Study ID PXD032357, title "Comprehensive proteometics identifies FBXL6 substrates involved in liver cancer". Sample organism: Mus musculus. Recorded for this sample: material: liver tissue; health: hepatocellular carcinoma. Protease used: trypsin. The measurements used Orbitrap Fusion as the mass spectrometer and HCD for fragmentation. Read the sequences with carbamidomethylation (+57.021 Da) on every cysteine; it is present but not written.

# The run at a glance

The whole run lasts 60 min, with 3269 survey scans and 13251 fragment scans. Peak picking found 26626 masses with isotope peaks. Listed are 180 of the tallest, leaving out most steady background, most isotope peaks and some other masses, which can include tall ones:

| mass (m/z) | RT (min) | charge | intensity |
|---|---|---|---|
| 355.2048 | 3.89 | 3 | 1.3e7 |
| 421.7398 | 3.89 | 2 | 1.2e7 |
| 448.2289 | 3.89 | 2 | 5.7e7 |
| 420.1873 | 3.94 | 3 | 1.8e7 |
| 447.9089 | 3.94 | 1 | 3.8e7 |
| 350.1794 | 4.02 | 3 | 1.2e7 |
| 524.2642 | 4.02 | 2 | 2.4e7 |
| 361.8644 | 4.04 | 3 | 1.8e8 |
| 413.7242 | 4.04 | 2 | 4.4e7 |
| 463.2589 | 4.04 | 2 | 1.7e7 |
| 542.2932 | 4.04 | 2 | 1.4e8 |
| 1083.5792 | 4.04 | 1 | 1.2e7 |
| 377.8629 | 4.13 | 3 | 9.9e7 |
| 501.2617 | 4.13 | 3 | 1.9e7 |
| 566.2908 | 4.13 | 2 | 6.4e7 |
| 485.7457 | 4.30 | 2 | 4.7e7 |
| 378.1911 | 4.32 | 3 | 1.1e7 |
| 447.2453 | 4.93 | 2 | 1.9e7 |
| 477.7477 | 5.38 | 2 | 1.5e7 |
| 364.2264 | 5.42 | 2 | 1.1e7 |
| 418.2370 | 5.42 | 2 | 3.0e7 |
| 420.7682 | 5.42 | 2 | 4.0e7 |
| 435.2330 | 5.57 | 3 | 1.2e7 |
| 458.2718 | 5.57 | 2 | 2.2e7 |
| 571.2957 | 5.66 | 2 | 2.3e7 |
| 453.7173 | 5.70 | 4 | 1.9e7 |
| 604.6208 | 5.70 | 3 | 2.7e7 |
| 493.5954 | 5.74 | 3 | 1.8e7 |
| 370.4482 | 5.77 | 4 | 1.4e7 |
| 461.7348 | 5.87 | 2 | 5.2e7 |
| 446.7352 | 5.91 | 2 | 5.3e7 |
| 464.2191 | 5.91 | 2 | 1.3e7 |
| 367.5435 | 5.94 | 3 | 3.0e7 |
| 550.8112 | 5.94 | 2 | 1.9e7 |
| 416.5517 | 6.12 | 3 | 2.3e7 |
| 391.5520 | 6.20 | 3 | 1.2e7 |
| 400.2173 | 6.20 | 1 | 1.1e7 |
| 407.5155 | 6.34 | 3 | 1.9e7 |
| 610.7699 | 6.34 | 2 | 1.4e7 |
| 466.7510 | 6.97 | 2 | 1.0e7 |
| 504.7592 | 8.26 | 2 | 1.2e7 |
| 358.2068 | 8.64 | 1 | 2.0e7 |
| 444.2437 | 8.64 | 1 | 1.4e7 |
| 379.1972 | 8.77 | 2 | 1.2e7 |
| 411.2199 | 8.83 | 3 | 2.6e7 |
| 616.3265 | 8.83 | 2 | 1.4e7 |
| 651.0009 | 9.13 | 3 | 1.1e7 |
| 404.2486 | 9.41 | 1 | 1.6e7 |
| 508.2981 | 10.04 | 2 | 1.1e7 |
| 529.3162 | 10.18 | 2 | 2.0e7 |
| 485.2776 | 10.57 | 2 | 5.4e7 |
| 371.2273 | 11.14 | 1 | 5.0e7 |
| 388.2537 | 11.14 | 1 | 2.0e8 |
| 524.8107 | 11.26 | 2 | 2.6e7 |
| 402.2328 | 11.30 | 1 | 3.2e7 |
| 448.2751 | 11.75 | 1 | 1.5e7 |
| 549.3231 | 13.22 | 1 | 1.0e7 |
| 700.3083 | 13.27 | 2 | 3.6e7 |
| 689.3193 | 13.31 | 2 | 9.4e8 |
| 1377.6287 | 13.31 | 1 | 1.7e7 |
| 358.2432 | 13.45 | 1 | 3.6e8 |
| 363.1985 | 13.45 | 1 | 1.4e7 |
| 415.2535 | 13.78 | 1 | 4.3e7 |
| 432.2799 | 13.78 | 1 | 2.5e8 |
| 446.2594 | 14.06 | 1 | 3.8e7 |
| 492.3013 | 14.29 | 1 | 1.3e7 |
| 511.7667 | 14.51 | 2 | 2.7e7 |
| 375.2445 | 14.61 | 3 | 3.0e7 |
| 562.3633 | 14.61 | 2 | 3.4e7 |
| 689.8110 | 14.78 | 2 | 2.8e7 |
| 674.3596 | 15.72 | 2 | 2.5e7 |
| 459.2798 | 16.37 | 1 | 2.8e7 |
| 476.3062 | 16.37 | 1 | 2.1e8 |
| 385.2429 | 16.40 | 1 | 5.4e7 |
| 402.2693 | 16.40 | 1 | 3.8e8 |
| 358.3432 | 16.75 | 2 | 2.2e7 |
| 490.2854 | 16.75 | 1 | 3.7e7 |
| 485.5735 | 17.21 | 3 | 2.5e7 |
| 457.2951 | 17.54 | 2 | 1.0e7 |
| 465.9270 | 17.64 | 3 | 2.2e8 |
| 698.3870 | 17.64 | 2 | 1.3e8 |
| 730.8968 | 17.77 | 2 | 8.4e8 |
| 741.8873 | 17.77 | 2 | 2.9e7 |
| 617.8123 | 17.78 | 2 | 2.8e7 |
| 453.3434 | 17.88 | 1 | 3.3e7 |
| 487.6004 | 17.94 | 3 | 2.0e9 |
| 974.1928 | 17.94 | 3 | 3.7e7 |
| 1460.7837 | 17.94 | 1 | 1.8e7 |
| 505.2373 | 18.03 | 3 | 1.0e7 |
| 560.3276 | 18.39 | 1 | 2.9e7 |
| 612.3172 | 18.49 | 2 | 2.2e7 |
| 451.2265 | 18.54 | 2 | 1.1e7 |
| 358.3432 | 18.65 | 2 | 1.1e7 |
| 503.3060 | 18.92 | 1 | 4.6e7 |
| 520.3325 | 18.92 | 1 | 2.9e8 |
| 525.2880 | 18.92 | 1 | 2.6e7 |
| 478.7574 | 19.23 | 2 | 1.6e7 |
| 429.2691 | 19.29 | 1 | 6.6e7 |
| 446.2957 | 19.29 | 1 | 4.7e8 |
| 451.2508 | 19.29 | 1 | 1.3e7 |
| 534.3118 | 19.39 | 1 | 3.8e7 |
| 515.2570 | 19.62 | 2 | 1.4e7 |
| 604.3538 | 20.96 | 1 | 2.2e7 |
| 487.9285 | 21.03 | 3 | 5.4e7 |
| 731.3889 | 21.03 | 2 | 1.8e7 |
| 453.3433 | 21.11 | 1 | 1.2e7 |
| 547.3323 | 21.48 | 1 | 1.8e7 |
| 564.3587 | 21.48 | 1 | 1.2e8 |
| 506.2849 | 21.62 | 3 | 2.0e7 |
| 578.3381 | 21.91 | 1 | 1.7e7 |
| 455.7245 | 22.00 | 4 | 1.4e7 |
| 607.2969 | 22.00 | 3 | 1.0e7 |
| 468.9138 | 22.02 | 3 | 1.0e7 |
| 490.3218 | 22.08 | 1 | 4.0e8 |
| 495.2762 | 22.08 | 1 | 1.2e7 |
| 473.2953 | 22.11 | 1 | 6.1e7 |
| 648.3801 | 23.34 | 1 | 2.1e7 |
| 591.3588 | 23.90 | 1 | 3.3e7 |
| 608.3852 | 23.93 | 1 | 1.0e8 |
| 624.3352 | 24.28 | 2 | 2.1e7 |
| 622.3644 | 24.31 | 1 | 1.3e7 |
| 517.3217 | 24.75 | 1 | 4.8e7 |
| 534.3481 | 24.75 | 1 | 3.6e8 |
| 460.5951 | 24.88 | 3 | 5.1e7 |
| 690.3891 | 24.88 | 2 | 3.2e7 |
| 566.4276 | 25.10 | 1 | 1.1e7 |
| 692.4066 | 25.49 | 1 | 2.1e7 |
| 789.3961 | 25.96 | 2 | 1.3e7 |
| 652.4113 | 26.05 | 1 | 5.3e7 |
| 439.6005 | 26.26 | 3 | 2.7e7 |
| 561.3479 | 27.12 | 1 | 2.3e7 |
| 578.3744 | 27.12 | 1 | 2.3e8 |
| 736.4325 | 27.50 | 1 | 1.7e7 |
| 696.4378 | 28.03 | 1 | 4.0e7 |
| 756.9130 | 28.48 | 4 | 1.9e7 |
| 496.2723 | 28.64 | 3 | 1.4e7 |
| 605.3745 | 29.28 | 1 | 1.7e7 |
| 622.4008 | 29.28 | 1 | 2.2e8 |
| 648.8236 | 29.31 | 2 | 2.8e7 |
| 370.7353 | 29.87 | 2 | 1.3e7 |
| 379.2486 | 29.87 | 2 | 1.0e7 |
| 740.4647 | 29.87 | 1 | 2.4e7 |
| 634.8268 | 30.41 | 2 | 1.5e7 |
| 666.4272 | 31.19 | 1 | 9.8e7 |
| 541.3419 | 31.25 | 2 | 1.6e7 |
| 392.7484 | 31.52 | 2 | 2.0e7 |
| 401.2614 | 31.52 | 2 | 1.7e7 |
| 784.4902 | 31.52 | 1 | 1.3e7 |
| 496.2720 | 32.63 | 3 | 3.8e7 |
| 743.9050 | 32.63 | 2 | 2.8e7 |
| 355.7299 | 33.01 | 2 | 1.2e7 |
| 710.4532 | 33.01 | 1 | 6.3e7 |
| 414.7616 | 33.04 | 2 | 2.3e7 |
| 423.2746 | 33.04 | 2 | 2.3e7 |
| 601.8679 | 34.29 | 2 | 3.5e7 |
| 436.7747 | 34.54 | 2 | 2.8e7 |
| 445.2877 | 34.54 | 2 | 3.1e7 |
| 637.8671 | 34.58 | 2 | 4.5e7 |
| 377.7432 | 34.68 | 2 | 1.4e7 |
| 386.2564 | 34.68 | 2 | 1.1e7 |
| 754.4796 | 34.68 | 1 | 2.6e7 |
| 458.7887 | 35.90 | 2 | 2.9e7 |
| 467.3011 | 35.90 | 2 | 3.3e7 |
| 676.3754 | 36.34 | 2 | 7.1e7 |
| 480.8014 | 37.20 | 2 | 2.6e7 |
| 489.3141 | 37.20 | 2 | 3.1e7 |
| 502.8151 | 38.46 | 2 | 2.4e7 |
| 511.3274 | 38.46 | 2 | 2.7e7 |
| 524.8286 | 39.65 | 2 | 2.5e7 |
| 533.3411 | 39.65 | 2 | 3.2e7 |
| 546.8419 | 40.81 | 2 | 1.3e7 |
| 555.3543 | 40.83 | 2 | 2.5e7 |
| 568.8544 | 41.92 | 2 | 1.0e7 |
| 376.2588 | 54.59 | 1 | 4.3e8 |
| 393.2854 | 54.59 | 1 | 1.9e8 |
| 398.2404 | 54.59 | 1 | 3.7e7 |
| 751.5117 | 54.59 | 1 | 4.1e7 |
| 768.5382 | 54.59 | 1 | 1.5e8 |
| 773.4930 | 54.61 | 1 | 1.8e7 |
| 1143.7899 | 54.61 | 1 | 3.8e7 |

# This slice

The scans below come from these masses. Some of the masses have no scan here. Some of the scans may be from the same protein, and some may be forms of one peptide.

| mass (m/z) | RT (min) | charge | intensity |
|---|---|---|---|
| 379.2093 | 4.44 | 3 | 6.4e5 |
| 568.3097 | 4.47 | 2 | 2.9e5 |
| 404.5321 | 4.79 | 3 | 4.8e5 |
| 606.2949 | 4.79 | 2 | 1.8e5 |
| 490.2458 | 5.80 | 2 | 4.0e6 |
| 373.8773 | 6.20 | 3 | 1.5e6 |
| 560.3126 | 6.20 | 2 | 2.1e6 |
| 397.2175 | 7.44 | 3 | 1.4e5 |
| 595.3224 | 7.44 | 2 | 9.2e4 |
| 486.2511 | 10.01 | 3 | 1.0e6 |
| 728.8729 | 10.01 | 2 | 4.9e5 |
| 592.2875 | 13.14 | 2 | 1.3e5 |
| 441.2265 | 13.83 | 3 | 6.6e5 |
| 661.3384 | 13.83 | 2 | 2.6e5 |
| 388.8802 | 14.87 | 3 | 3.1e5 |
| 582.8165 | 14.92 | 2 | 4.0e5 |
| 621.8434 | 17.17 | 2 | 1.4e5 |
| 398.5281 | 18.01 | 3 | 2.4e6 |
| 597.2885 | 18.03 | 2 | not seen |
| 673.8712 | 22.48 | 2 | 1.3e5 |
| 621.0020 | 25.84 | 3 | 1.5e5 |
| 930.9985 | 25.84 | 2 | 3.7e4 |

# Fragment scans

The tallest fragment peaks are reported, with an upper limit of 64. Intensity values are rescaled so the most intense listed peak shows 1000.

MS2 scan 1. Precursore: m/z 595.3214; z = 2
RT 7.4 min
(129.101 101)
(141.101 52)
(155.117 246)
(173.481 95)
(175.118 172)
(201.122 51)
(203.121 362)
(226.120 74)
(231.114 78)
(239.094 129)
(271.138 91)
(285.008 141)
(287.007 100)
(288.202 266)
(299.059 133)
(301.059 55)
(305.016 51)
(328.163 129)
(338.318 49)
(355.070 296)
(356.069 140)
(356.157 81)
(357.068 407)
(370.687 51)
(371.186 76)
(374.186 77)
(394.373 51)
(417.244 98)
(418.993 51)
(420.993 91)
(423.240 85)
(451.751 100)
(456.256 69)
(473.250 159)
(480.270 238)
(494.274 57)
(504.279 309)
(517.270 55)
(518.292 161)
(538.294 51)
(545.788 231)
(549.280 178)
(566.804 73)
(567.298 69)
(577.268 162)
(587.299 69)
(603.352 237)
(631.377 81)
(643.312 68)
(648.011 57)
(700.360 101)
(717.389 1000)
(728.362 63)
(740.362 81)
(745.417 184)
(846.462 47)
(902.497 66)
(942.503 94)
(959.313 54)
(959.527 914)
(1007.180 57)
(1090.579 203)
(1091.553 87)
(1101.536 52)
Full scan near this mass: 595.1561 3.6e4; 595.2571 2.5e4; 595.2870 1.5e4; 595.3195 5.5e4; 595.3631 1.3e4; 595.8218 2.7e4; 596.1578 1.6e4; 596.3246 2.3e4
Match: VMK(gg)NVSEIR
How sure: very high
Assignments:
175.118,y1
203.121,a2
231.114,b2
288.202,y2
374.186,int MK(gg)
417.244,y3
456.256,int K(gg)NV
473.250,b3
480.270,y7++
504.279,y4
545.788,y8++
587.299,b4
603.352,y5
700.360,y6-NH3
717.389,y6
942.503,y7-NH3
959.527,y7
1090.579,y8

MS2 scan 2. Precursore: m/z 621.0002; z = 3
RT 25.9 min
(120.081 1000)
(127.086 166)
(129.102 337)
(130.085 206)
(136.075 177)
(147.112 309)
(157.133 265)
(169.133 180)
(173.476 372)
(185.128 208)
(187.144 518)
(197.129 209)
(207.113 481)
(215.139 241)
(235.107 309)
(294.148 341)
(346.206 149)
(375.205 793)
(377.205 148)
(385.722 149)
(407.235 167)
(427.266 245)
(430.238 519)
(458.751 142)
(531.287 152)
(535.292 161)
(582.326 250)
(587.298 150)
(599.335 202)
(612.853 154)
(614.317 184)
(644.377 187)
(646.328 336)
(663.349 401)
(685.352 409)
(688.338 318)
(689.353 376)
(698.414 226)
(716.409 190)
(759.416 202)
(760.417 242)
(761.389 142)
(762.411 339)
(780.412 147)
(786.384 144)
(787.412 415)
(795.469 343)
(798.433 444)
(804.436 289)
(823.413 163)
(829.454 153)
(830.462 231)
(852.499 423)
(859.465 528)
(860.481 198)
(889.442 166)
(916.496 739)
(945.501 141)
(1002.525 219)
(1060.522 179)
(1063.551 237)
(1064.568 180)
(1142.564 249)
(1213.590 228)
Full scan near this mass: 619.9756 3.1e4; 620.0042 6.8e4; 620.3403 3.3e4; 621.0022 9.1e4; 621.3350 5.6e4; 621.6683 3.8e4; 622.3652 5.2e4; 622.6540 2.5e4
Match: IAK(gg)EEIFGPVQQIM(ox)K
How sure: very high
Assignments:
120.081,imm(F)
129.102,y1-H2O
130.085,y1-NH3
147.112,y1
157.133,a2
169.133,int PV-CO
185.128,b2
197.129,int PV
294.148,y2
407.235,y3
427.266,b3
430.238,y7++
458.751,y8++
535.292,y4
614.317,int K(gg)EEI
646.328,y5-NH3
663.349,y5
685.352,b5
698.414,y6-CH4SO
762.411,y6
780.412,b6-H2O
795.469,y7-CH4SO
798.433,b6
852.499,y8-CH4SO
859.465,y7
916.496,y8
945.501,b7
1002.525,b8
1063.551,y9

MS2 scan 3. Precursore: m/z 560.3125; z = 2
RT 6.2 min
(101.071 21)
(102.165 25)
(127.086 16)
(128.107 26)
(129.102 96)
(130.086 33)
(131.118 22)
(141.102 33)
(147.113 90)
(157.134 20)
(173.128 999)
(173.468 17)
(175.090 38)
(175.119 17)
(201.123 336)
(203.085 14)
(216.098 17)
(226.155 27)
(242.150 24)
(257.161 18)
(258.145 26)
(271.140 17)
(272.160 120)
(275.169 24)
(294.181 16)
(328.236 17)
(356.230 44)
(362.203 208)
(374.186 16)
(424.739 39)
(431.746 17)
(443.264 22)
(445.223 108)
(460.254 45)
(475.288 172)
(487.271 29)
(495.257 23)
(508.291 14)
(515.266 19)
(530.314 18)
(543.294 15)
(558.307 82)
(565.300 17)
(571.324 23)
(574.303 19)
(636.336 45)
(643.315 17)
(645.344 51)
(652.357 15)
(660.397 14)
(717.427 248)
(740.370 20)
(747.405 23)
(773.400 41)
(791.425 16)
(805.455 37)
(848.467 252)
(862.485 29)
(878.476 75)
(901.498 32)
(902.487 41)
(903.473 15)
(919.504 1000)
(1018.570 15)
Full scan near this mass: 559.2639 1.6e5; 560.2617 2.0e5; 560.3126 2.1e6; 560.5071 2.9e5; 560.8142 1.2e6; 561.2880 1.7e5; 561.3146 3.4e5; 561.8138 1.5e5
Match: TVAMK(gg)ISQK
How sure: very high
Assignments:
101.071,imm(Q)
129.102,y1-H2O
130.086,y1-NH3
147.113,y1
173.128,a2
175.090,int AM-CO
201.123,b2
203.085,int AM
216.098,int SQ
257.161,y2-H2O
258.145,y2-NH3
272.160,b3
275.169,y2
328.236,int K(gg)I-CO
356.230,int K(gg)I
362.203,y3
374.186,int MK(gg)
424.739,y6++
443.264,int K(gg)IS
445.223,int AMK(gg)
460.254,y7++
475.288,y4
487.271,int MK(gg)I
558.307,int AMK(gg)I
571.324,int K(gg)ISQ
574.303,int MK(gg)IS
645.344,b5
717.427,y5
848.467,y6
901.498,y7-H2O
919.504,y7
1018.570,y8

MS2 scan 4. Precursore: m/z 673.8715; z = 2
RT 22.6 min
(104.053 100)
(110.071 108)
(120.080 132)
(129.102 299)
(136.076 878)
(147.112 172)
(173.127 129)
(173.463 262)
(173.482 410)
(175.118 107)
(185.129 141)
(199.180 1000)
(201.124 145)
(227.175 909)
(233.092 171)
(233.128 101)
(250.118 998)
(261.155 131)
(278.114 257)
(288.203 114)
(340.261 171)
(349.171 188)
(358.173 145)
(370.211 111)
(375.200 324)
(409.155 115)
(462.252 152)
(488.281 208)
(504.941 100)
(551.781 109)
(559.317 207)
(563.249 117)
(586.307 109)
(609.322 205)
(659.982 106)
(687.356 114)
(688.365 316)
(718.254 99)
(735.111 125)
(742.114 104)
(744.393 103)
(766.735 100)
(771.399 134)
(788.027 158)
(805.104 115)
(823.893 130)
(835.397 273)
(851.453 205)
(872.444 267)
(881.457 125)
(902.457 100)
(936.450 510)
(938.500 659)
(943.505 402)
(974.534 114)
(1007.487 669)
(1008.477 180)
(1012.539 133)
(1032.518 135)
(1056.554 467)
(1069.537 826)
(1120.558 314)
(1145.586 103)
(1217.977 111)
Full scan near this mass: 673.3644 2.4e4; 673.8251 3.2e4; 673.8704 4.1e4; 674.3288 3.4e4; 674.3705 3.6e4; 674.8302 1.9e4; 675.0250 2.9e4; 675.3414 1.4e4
Match: LLLATM(ox)EALNGGK
How sure: very high
Assignments:
104.053,imm(M)
129.102,y1-H2O
147.112,y1
199.180,a2
227.175,b2
261.155,y3
340.261,b3
358.173,y4-NH3
375.200,y4
488.281,y5
551.781,y11-H2O++
559.317,y6
688.365,y7
771.399,y8-CH4SO
835.397,y8
872.444,y9-CH4SO
936.450,y9
1007.487,y10
1120.558,y11

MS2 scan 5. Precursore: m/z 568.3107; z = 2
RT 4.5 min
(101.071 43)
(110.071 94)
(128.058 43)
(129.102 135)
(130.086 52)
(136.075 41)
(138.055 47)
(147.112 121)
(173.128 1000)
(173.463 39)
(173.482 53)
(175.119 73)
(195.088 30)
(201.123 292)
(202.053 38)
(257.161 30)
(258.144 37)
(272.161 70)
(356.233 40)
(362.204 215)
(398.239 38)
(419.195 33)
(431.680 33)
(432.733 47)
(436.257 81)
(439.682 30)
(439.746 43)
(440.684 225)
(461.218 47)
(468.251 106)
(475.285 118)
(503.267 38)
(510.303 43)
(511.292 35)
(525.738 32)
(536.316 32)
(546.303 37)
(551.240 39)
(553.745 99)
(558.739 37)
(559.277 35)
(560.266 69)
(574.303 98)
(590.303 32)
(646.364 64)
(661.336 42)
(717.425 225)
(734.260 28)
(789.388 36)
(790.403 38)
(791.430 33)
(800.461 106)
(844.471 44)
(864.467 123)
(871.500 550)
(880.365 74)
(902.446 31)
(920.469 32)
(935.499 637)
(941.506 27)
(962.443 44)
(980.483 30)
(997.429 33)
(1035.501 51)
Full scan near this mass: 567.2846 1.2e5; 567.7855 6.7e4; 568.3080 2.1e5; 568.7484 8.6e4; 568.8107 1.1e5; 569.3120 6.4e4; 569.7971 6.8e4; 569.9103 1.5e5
Relative to scan 3, the neutral mass is about 16.00 Da heavier. Shared peaks include that scan's b2, b3, y1, y3, y4 and y5. Shifted by that mass, divided by the ion's charge: scan 3's b5 to 661.336, y6 to 864.467, y6++ to 432.733, y7 to 935.499, y7++ to 468.251.
Match: TVAM(ox)K(gg)ISQK
How sure: very high
Assignments:
101.071,imm(Q)
129.102,y1-H2O
130.086,y1-NH3
147.112,y1
173.128,a2
201.123,b2
257.161,y2-H2O
258.144,y2-NH3
272.161,b3
362.204,y3
419.195,b4
432.733,y6++
461.218,int AM(ox)K(gg)
468.251,y7++
475.285,y4
503.267,int M(ox)K(gg)I
574.303,int AM(ox)K(gg)I
661.336,b5
717.425,y5
800.461,y6-CH4SO
864.467,y6
871.500,y7-CH4SO
935.499,y7

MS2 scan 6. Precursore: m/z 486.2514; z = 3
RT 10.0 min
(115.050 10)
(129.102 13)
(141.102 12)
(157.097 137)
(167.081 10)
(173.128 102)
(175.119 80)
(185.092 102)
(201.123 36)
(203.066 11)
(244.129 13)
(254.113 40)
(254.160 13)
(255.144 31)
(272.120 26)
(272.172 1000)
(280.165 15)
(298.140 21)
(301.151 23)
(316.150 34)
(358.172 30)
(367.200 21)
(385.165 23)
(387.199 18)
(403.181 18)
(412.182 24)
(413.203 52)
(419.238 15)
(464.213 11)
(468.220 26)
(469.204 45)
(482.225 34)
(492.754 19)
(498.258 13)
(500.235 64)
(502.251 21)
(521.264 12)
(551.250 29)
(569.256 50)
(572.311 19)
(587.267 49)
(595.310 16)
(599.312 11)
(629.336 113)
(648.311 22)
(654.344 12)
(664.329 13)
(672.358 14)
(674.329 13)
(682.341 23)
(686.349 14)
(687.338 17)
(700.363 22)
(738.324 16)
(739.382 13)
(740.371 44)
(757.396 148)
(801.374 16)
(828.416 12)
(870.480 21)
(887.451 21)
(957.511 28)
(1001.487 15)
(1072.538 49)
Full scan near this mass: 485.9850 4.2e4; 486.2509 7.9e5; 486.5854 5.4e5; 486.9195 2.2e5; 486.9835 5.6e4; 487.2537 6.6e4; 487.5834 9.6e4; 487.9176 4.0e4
Match: SPSIDSIQK(gg)DPR
How sure: very high
Assignments:
157.097,a2
167.081,b2-H2O
173.128,int SI-CO
175.119,y1
185.092,b2
201.123,int SI
203.066,int DS
244.129,a3
254.113,b3-H2O
254.160,y2-H2O
255.144,y2-NH3
272.172,y2
298.140,int SID-H2O
316.150,int SID
358.172,int K(gg)D
367.200,b4-H2O
387.199,y3
403.181,int SIDS
413.203,int PSID
482.225,b5-H2O
500.235,b5
569.256,b6-H2O
587.267,b6
599.312,int IQK(gg)D
629.336,y4
682.341,b7-H2O
739.382,y5-H2O
740.371,y5-NH3
757.396,y5
828.416,b8
870.480,y6
957.511,y7
1072.538,y8

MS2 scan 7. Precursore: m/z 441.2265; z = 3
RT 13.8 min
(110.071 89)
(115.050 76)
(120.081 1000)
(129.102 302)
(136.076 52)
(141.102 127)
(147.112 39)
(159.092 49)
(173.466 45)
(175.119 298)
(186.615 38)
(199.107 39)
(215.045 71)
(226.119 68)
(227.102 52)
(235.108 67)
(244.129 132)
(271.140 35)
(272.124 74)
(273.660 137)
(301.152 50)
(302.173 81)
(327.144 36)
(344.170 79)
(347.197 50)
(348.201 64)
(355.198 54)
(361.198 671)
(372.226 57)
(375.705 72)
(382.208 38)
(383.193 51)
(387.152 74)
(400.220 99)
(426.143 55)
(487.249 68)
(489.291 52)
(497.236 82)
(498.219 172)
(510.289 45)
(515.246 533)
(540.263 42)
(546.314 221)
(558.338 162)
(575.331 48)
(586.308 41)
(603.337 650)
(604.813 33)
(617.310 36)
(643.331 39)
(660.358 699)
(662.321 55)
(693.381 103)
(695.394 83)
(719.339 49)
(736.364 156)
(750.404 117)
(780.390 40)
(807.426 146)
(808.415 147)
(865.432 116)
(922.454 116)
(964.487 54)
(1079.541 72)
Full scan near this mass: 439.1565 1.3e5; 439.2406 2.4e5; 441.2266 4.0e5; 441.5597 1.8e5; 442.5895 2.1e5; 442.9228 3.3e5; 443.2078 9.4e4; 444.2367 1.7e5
Match: KDGVDFGK(gg)WR
How sure: very high
Assignments:
120.081,imm(F)
159.092,imm(W)
175.119,y1
226.119,b2-H2O
227.102,b2-NH3
244.129,b2
272.124,int DGV
301.152,b3
302.173,y3++
344.170,y2-NH3
361.198,y2
372.226,a4
382.208,b4-H2O
383.193,b4-NH3
387.152,int DGVD
400.220,b4
487.249,a5
497.236,b5-H2O
498.219,b5-NH3
515.246,b5
586.308,y3-NH3
603.337,y3
643.331,y4-NH3
660.358,y4
662.321,b6
719.339,b7
807.426,y5
922.454,y6

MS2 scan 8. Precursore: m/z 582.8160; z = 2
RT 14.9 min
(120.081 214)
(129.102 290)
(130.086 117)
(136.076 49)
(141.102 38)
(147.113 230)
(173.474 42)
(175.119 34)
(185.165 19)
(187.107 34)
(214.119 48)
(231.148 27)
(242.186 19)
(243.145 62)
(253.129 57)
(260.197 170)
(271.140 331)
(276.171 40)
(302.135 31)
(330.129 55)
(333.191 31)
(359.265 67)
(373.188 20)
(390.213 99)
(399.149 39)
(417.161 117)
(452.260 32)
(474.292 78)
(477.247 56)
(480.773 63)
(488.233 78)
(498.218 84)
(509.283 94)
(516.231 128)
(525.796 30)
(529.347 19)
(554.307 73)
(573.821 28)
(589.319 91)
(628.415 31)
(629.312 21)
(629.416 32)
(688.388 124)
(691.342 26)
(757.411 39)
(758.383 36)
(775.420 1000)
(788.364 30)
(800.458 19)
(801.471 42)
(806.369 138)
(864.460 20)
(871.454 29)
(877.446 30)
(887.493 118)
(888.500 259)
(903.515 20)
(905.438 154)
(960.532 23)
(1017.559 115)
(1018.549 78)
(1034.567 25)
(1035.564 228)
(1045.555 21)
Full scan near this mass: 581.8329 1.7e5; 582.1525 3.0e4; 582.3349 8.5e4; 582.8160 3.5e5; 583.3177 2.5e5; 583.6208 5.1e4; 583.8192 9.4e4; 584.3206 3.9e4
Match: FK(gg)SVDDVIK
How sure: very high
Assignments:
120.081,imm(F)
129.102,y1-H2O
130.086,y1-NH3
147.113,y1
187.107,int SV
242.186,y2-H2O
260.197,y2
302.135,int SVD
330.129,int VDD
359.265,y3
373.188,b2-NH3
390.213,b2
417.161,int SVDD
474.292,y4
477.247,b3
509.283,y8++
589.319,y5
688.388,y6
691.342,b5
757.411,y7-H2O
775.420,y7
788.364,b6-H2O
806.369,b6
877.446,a7
905.438,b7
1017.559,y8
Apparently also in the isolation window: KFSGDVVLAAR, charge 2, m/z 581.83; its peaks: y1 175.119, b2 276.171, y5 529.347, y6 628.415, y8 800.458, y9 887.493, y10 1034.567

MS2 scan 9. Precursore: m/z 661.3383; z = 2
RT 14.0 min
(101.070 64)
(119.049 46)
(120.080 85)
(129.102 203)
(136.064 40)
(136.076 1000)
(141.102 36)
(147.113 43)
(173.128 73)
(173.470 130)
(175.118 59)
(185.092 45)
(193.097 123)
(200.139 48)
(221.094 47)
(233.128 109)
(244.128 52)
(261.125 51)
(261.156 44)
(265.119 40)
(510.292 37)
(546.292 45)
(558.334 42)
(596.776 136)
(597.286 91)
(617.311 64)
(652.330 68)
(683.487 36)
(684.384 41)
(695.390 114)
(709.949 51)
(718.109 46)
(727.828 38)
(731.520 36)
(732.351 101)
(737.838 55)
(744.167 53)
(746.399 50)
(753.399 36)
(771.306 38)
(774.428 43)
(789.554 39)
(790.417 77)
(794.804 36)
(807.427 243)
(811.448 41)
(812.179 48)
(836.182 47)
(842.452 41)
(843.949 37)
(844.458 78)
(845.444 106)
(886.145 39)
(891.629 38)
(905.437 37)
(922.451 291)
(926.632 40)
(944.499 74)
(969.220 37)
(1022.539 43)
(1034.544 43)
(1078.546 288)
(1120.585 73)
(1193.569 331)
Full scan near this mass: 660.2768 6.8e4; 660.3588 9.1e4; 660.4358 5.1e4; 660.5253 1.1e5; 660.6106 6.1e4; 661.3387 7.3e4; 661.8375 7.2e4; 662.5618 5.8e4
Same neutral mass as scan 7, in a different charge state and at about the same time. The peaks in common include scan 7's b2, y1, y5 and y6.
Match: KDGVDFGK(gg)WR
How sure: very high
Assignments:
120.080,imm(F)
175.118,y1
244.128,b2
597.286,y9++
652.330,precursor-H2O++
807.427,y5
922.451,y6
1078.546,y8
1193.569,y9

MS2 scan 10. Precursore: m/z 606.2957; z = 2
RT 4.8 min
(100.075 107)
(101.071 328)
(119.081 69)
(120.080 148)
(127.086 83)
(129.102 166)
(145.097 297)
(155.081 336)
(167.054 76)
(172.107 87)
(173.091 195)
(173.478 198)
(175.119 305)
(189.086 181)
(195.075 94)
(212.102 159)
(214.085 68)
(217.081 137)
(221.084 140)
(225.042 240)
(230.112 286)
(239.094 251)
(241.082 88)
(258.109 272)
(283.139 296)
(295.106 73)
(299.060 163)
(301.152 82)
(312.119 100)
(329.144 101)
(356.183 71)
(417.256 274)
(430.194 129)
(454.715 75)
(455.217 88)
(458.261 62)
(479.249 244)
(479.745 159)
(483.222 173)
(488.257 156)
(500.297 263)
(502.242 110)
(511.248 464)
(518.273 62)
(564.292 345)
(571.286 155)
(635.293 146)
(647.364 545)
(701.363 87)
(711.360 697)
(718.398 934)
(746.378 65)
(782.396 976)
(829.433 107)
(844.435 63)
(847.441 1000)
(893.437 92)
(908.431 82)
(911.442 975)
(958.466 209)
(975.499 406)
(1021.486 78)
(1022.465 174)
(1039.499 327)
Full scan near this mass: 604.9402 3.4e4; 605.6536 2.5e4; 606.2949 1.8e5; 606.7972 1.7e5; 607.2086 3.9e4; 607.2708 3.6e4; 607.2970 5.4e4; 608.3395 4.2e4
Match: ATQEAFM(ox)K(gg)R
How sure: very high
Assignments:
101.071,imm(Q)
120.080,imm(F)
145.097,a2
155.081,b2-H2O
173.091,b2
175.119,y1
212.102,int TQ-H2O
230.112,int TQ
258.109,int QE
283.139,b3-H2O
301.152,b3
329.144,int QEA
356.183,y4++
417.256,y2
430.194,b4
483.222,b5-H2O
500.297,y3-CH4SO
511.248,y7-H2O++
564.292,y3
647.364,y4-CH4SO
711.360,y4
718.398,y5-CH4SO
782.396,y5
847.441,y6-CH4SO
893.437,y6-H2O
911.442,y6
975.499,y7-CH4SO
1021.486,y7-H2O
1022.465,y7-NH3
1039.499,y7

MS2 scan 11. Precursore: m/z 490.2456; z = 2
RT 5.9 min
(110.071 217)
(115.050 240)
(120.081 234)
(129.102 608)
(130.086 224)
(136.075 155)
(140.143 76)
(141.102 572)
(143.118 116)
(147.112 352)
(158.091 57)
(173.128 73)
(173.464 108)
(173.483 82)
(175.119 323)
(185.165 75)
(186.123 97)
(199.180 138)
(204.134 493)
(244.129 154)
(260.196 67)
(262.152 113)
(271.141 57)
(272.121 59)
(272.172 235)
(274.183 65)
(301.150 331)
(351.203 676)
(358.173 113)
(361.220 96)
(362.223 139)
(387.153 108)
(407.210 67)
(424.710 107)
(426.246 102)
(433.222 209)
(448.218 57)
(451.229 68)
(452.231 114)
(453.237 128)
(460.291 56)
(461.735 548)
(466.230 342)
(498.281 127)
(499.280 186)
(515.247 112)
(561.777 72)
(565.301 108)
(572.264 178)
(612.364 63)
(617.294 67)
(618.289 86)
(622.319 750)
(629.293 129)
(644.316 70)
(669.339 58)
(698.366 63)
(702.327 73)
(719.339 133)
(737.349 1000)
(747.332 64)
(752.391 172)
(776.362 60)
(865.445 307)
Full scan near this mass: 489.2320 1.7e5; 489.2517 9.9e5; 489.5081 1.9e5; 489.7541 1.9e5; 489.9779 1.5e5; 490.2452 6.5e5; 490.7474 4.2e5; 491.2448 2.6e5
Match: K(gg)DGVDFGK
How sure: very high
Assignments:
120.081,imm(F)
129.102,y1-H2O
130.086,y1-NH3
147.112,y1
186.123,y2-H2O
204.134,y2
351.203,y3
358.173,b2
387.153,int DGVD
448.218,y4-H2O
466.230,y4
565.301,y5
622.319,y6
629.293,b5
719.339,y7-H2O
737.349,y7
776.362,b6

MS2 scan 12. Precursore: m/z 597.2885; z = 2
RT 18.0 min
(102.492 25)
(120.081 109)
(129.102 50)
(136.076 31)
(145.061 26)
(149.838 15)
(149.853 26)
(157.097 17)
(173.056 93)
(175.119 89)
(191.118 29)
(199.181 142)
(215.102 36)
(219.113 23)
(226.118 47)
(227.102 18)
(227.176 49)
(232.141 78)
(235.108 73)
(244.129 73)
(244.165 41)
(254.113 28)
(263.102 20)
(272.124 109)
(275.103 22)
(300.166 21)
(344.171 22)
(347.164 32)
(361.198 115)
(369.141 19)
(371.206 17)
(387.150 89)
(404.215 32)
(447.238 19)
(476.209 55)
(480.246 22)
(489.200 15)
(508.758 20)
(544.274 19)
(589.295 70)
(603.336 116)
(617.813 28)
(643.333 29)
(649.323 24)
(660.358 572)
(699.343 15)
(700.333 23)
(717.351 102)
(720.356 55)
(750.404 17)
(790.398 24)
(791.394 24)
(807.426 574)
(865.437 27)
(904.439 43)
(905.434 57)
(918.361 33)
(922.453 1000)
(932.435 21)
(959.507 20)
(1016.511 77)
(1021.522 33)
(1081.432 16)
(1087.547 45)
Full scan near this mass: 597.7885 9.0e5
Relative to scan 7, this peptide measures about 128.10 Da lighter. The peaks in common include scan 7's y1, y2, y3, y4, y5 and y6. Moved by the same mass: that scan's b3 to 173.056 (b2 here), b4 to 272.124 (b3 here), b5 to 387.150 (b4 here).
Match: DGVDFGK(gg)WR
How sure: very high
Assignments:
120.081,imm(F)
129.102,int GV-CO
145.061,a2
157.097,int GV
173.056,b2
175.119,y1
215.102,int VD
235.108,int DF-CO
244.129,a3
254.113,b3-H2O
263.102,int DF
272.124,b3
300.166,int GK(gg)
344.171,y2-NH3
361.198,y2
369.141,b4-H2O
387.150,b4
404.215,y5++
447.238,int FGK(gg)
603.336,y3
643.333,y4-NH3
660.358,y4
790.398,y5-NH3
791.394,y5-NH3 iso1
807.426,y5
904.439,y6-H2O
905.434,y6-NH3
922.453,y6
1021.522,y7

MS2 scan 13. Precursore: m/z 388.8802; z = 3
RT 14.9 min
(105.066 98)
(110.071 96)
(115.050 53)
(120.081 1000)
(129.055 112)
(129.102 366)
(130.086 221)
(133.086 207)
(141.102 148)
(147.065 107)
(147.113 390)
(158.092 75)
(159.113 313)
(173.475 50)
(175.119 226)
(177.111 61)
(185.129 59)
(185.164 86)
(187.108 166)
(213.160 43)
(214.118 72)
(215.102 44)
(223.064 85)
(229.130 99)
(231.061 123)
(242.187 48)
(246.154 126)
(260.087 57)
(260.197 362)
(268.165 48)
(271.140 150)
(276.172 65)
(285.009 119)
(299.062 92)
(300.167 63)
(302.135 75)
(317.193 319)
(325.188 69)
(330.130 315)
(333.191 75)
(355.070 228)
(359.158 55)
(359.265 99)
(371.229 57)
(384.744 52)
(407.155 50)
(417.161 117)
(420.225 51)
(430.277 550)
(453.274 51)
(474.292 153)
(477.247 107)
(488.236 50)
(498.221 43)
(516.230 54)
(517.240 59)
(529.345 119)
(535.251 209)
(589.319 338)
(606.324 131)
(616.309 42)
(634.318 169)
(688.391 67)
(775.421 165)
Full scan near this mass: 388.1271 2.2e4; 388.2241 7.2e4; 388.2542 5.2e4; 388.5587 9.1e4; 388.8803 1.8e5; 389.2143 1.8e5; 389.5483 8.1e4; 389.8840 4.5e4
Same neutral mass as scan 8, at another charge and at about the same time. Shared peaks include that scan's b3, y1, y2, y3, y4, y5, y6 and y7.
Match: FK(gg)SVDDVIK
How sure: very high
Assignments:
120.081,imm(F)
129.102,y1-H2O
130.086,y1-NH3
147.113,y1
242.187,y2-H2O
260.197,y2
302.135,int SVD
330.130,int VDD
359.265,y3
417.161,int SVDD
474.292,y4
477.247,b3
589.319,y5
688.391,y6
775.421,y7
Apparently also in the isolation window: KFSGDVVLAAR, charge 3, m/z 388.22; its peaks: y1 175.119, y2 246.154, b2 276.172, y3 317.193, b4 420.225, y4 430.277, y5 529.345, b5 535.251, b6 634.318

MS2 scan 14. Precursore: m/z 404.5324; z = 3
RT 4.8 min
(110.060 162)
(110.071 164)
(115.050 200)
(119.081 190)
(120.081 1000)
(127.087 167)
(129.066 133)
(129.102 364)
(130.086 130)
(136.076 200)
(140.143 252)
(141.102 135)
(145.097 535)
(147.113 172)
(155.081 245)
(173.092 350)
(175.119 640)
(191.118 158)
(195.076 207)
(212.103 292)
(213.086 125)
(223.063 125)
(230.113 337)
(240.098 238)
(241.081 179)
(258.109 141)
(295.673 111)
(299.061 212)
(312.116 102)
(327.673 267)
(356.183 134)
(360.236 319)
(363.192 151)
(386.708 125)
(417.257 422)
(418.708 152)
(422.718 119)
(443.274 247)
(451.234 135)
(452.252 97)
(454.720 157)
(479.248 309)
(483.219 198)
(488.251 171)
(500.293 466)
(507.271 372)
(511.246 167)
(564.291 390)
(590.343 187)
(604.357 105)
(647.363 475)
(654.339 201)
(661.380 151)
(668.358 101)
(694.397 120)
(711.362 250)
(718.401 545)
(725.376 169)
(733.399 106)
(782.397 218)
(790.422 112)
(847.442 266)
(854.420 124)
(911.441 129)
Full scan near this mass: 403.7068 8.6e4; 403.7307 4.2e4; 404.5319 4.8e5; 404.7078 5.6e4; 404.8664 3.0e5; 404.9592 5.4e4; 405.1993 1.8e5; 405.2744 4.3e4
The same neutral mass as scan 10, in a different charge state and at about the same time. Shared peaks include scan 10's b2, y1, y2, y3, y4, y4++, y5 and y6.
Match: ATQEAFM(ox)K(gg)R
How sure: very high
Assignments:
120.081,imm(F)
145.097,a2
155.081,b2-H2O
173.092,b2
175.119,y1
356.183,y4++
417.257,y2
483.219,b5-H2O
500.293,y3-CH4SO
511.246,y7-H2O++
564.291,y3
647.363,y4-CH4SO
711.362,y4
718.401,y5-CH4SO
782.397,y5
847.442,y6-CH4SO
911.441,y6

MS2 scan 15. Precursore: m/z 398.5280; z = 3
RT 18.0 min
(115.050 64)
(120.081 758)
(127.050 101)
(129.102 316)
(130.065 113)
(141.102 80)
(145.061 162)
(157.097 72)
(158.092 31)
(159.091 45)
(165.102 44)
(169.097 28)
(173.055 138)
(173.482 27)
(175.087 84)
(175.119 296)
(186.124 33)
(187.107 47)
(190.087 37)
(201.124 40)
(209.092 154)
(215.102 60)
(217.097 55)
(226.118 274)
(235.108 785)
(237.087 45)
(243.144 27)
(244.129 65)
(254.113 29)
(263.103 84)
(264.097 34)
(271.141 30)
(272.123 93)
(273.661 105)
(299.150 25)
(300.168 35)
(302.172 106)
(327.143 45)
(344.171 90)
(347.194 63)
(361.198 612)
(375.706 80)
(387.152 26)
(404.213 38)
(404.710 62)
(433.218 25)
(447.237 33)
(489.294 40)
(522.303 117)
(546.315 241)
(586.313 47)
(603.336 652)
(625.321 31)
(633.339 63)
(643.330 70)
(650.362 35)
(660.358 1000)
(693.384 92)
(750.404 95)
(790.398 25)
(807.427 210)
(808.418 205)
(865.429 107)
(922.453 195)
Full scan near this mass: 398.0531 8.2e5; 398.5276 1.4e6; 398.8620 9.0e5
Same neutral mass as scan 12, at another charge and at about the same time. The peaks in common include scan 12's b4, y1, y2, y3, y4, y5, y5++ and y6.
Match: DGVDFGK(gg)WR
How sure: very high
Assignments:
120.081,imm(F)
129.102,int GV-CO
145.061,a2
157.097,int GV
158.092,y1-NH3
159.091,imm(W)
173.055,b2
175.119,y1
187.107,int VD-CO
215.102,int VD
235.108,int DF-CO
244.129,a3
254.113,b3-H2O
263.103,int DF
272.123,b3
300.168,int GK(gg)
302.172,y3++
344.171,y2-NH3
361.198,y2
387.152,b4
404.213,y5++
447.237,int FGK(gg)
586.313,y3-NH3
603.336,y3
643.330,y4-NH3
660.358,y4
790.398,y5-NH3
807.427,y5
922.453,y6

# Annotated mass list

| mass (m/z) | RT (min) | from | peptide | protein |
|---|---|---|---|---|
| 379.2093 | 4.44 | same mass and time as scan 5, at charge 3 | TVAM(ox)K(gg)ISQK | Aldh1a1 |
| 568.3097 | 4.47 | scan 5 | TVAM(ox)K(gg)ISQK | Aldh1a1 |
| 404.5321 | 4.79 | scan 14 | ATQEAFM(ox)K(gg)R | Aldob |
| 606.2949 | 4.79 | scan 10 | ATQEAFM(ox)K(gg)R | Aldob |
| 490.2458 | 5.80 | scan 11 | K(gg)DGVDFGK | Aldob |
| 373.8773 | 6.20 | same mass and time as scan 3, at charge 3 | TVAMK(gg)ISQK | Aldh1a1 |
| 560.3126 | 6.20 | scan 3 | TVAMK(gg)ISQK | Aldh1a1 |
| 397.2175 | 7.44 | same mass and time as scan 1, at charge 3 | VMK(gg)NVSEIR | Cyp2e1 |
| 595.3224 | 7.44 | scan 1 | VMK(gg)NVSEIR | Cyp2e1 |
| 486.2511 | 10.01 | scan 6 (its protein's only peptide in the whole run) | SPSIDSIQK(gg)DPR | Ctnnd2 (or a close relative) (rests on one peptide) |
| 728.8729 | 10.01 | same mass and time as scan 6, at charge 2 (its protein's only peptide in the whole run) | SPSIDSIQK(gg)DPR | Ctnnd2 (or a close relative) (rests on one peptide) |
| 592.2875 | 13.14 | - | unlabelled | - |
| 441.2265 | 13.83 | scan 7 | KDGVDFGK(gg)WR | Aldob |
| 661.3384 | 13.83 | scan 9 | KDGVDFGK(gg)WR | Aldob |
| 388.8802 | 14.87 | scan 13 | FK(gg)SVDDVIK | Aldh1a1 |
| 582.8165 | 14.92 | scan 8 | FK(gg)SVDDVIK | Aldh1a1 |
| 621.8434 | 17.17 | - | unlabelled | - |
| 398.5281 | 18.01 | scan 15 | DGVDFGK(gg)WR | Aldob |
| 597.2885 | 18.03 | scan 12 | DGVDFGK(gg)WR | Aldob |
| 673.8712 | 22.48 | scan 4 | LLLATM(ox)EALNGGK | Aldh1a1 |
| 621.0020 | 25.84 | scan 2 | IAK(gg)EEIFGPVQQIM(ox)K | Aldh1a1 (or a close relative) |
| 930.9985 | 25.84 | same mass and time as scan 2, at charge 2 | IAK(gg)EEIFGPVQQIM(ox)K | Aldh1a1 (or a close relative) |

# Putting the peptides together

- Scans 2, 3, 4, 5, 8 and 13: 4 peptides of Aldehyde dehydrogenase 1A1 (Aldh1a1, P24549). These scans cover residues 101-113, 396-419 and 491-499 of its 501 residues. 1 of the peptides could also come from a close relative.
- Scans 7, 9, 10, 11, 12, 14 and 15: 4 peptides of Fructose-bisphosphate aldolase B (Aldob, Q91Y97). These scans cover residues 140-149 and 323-331 of its 364 residues.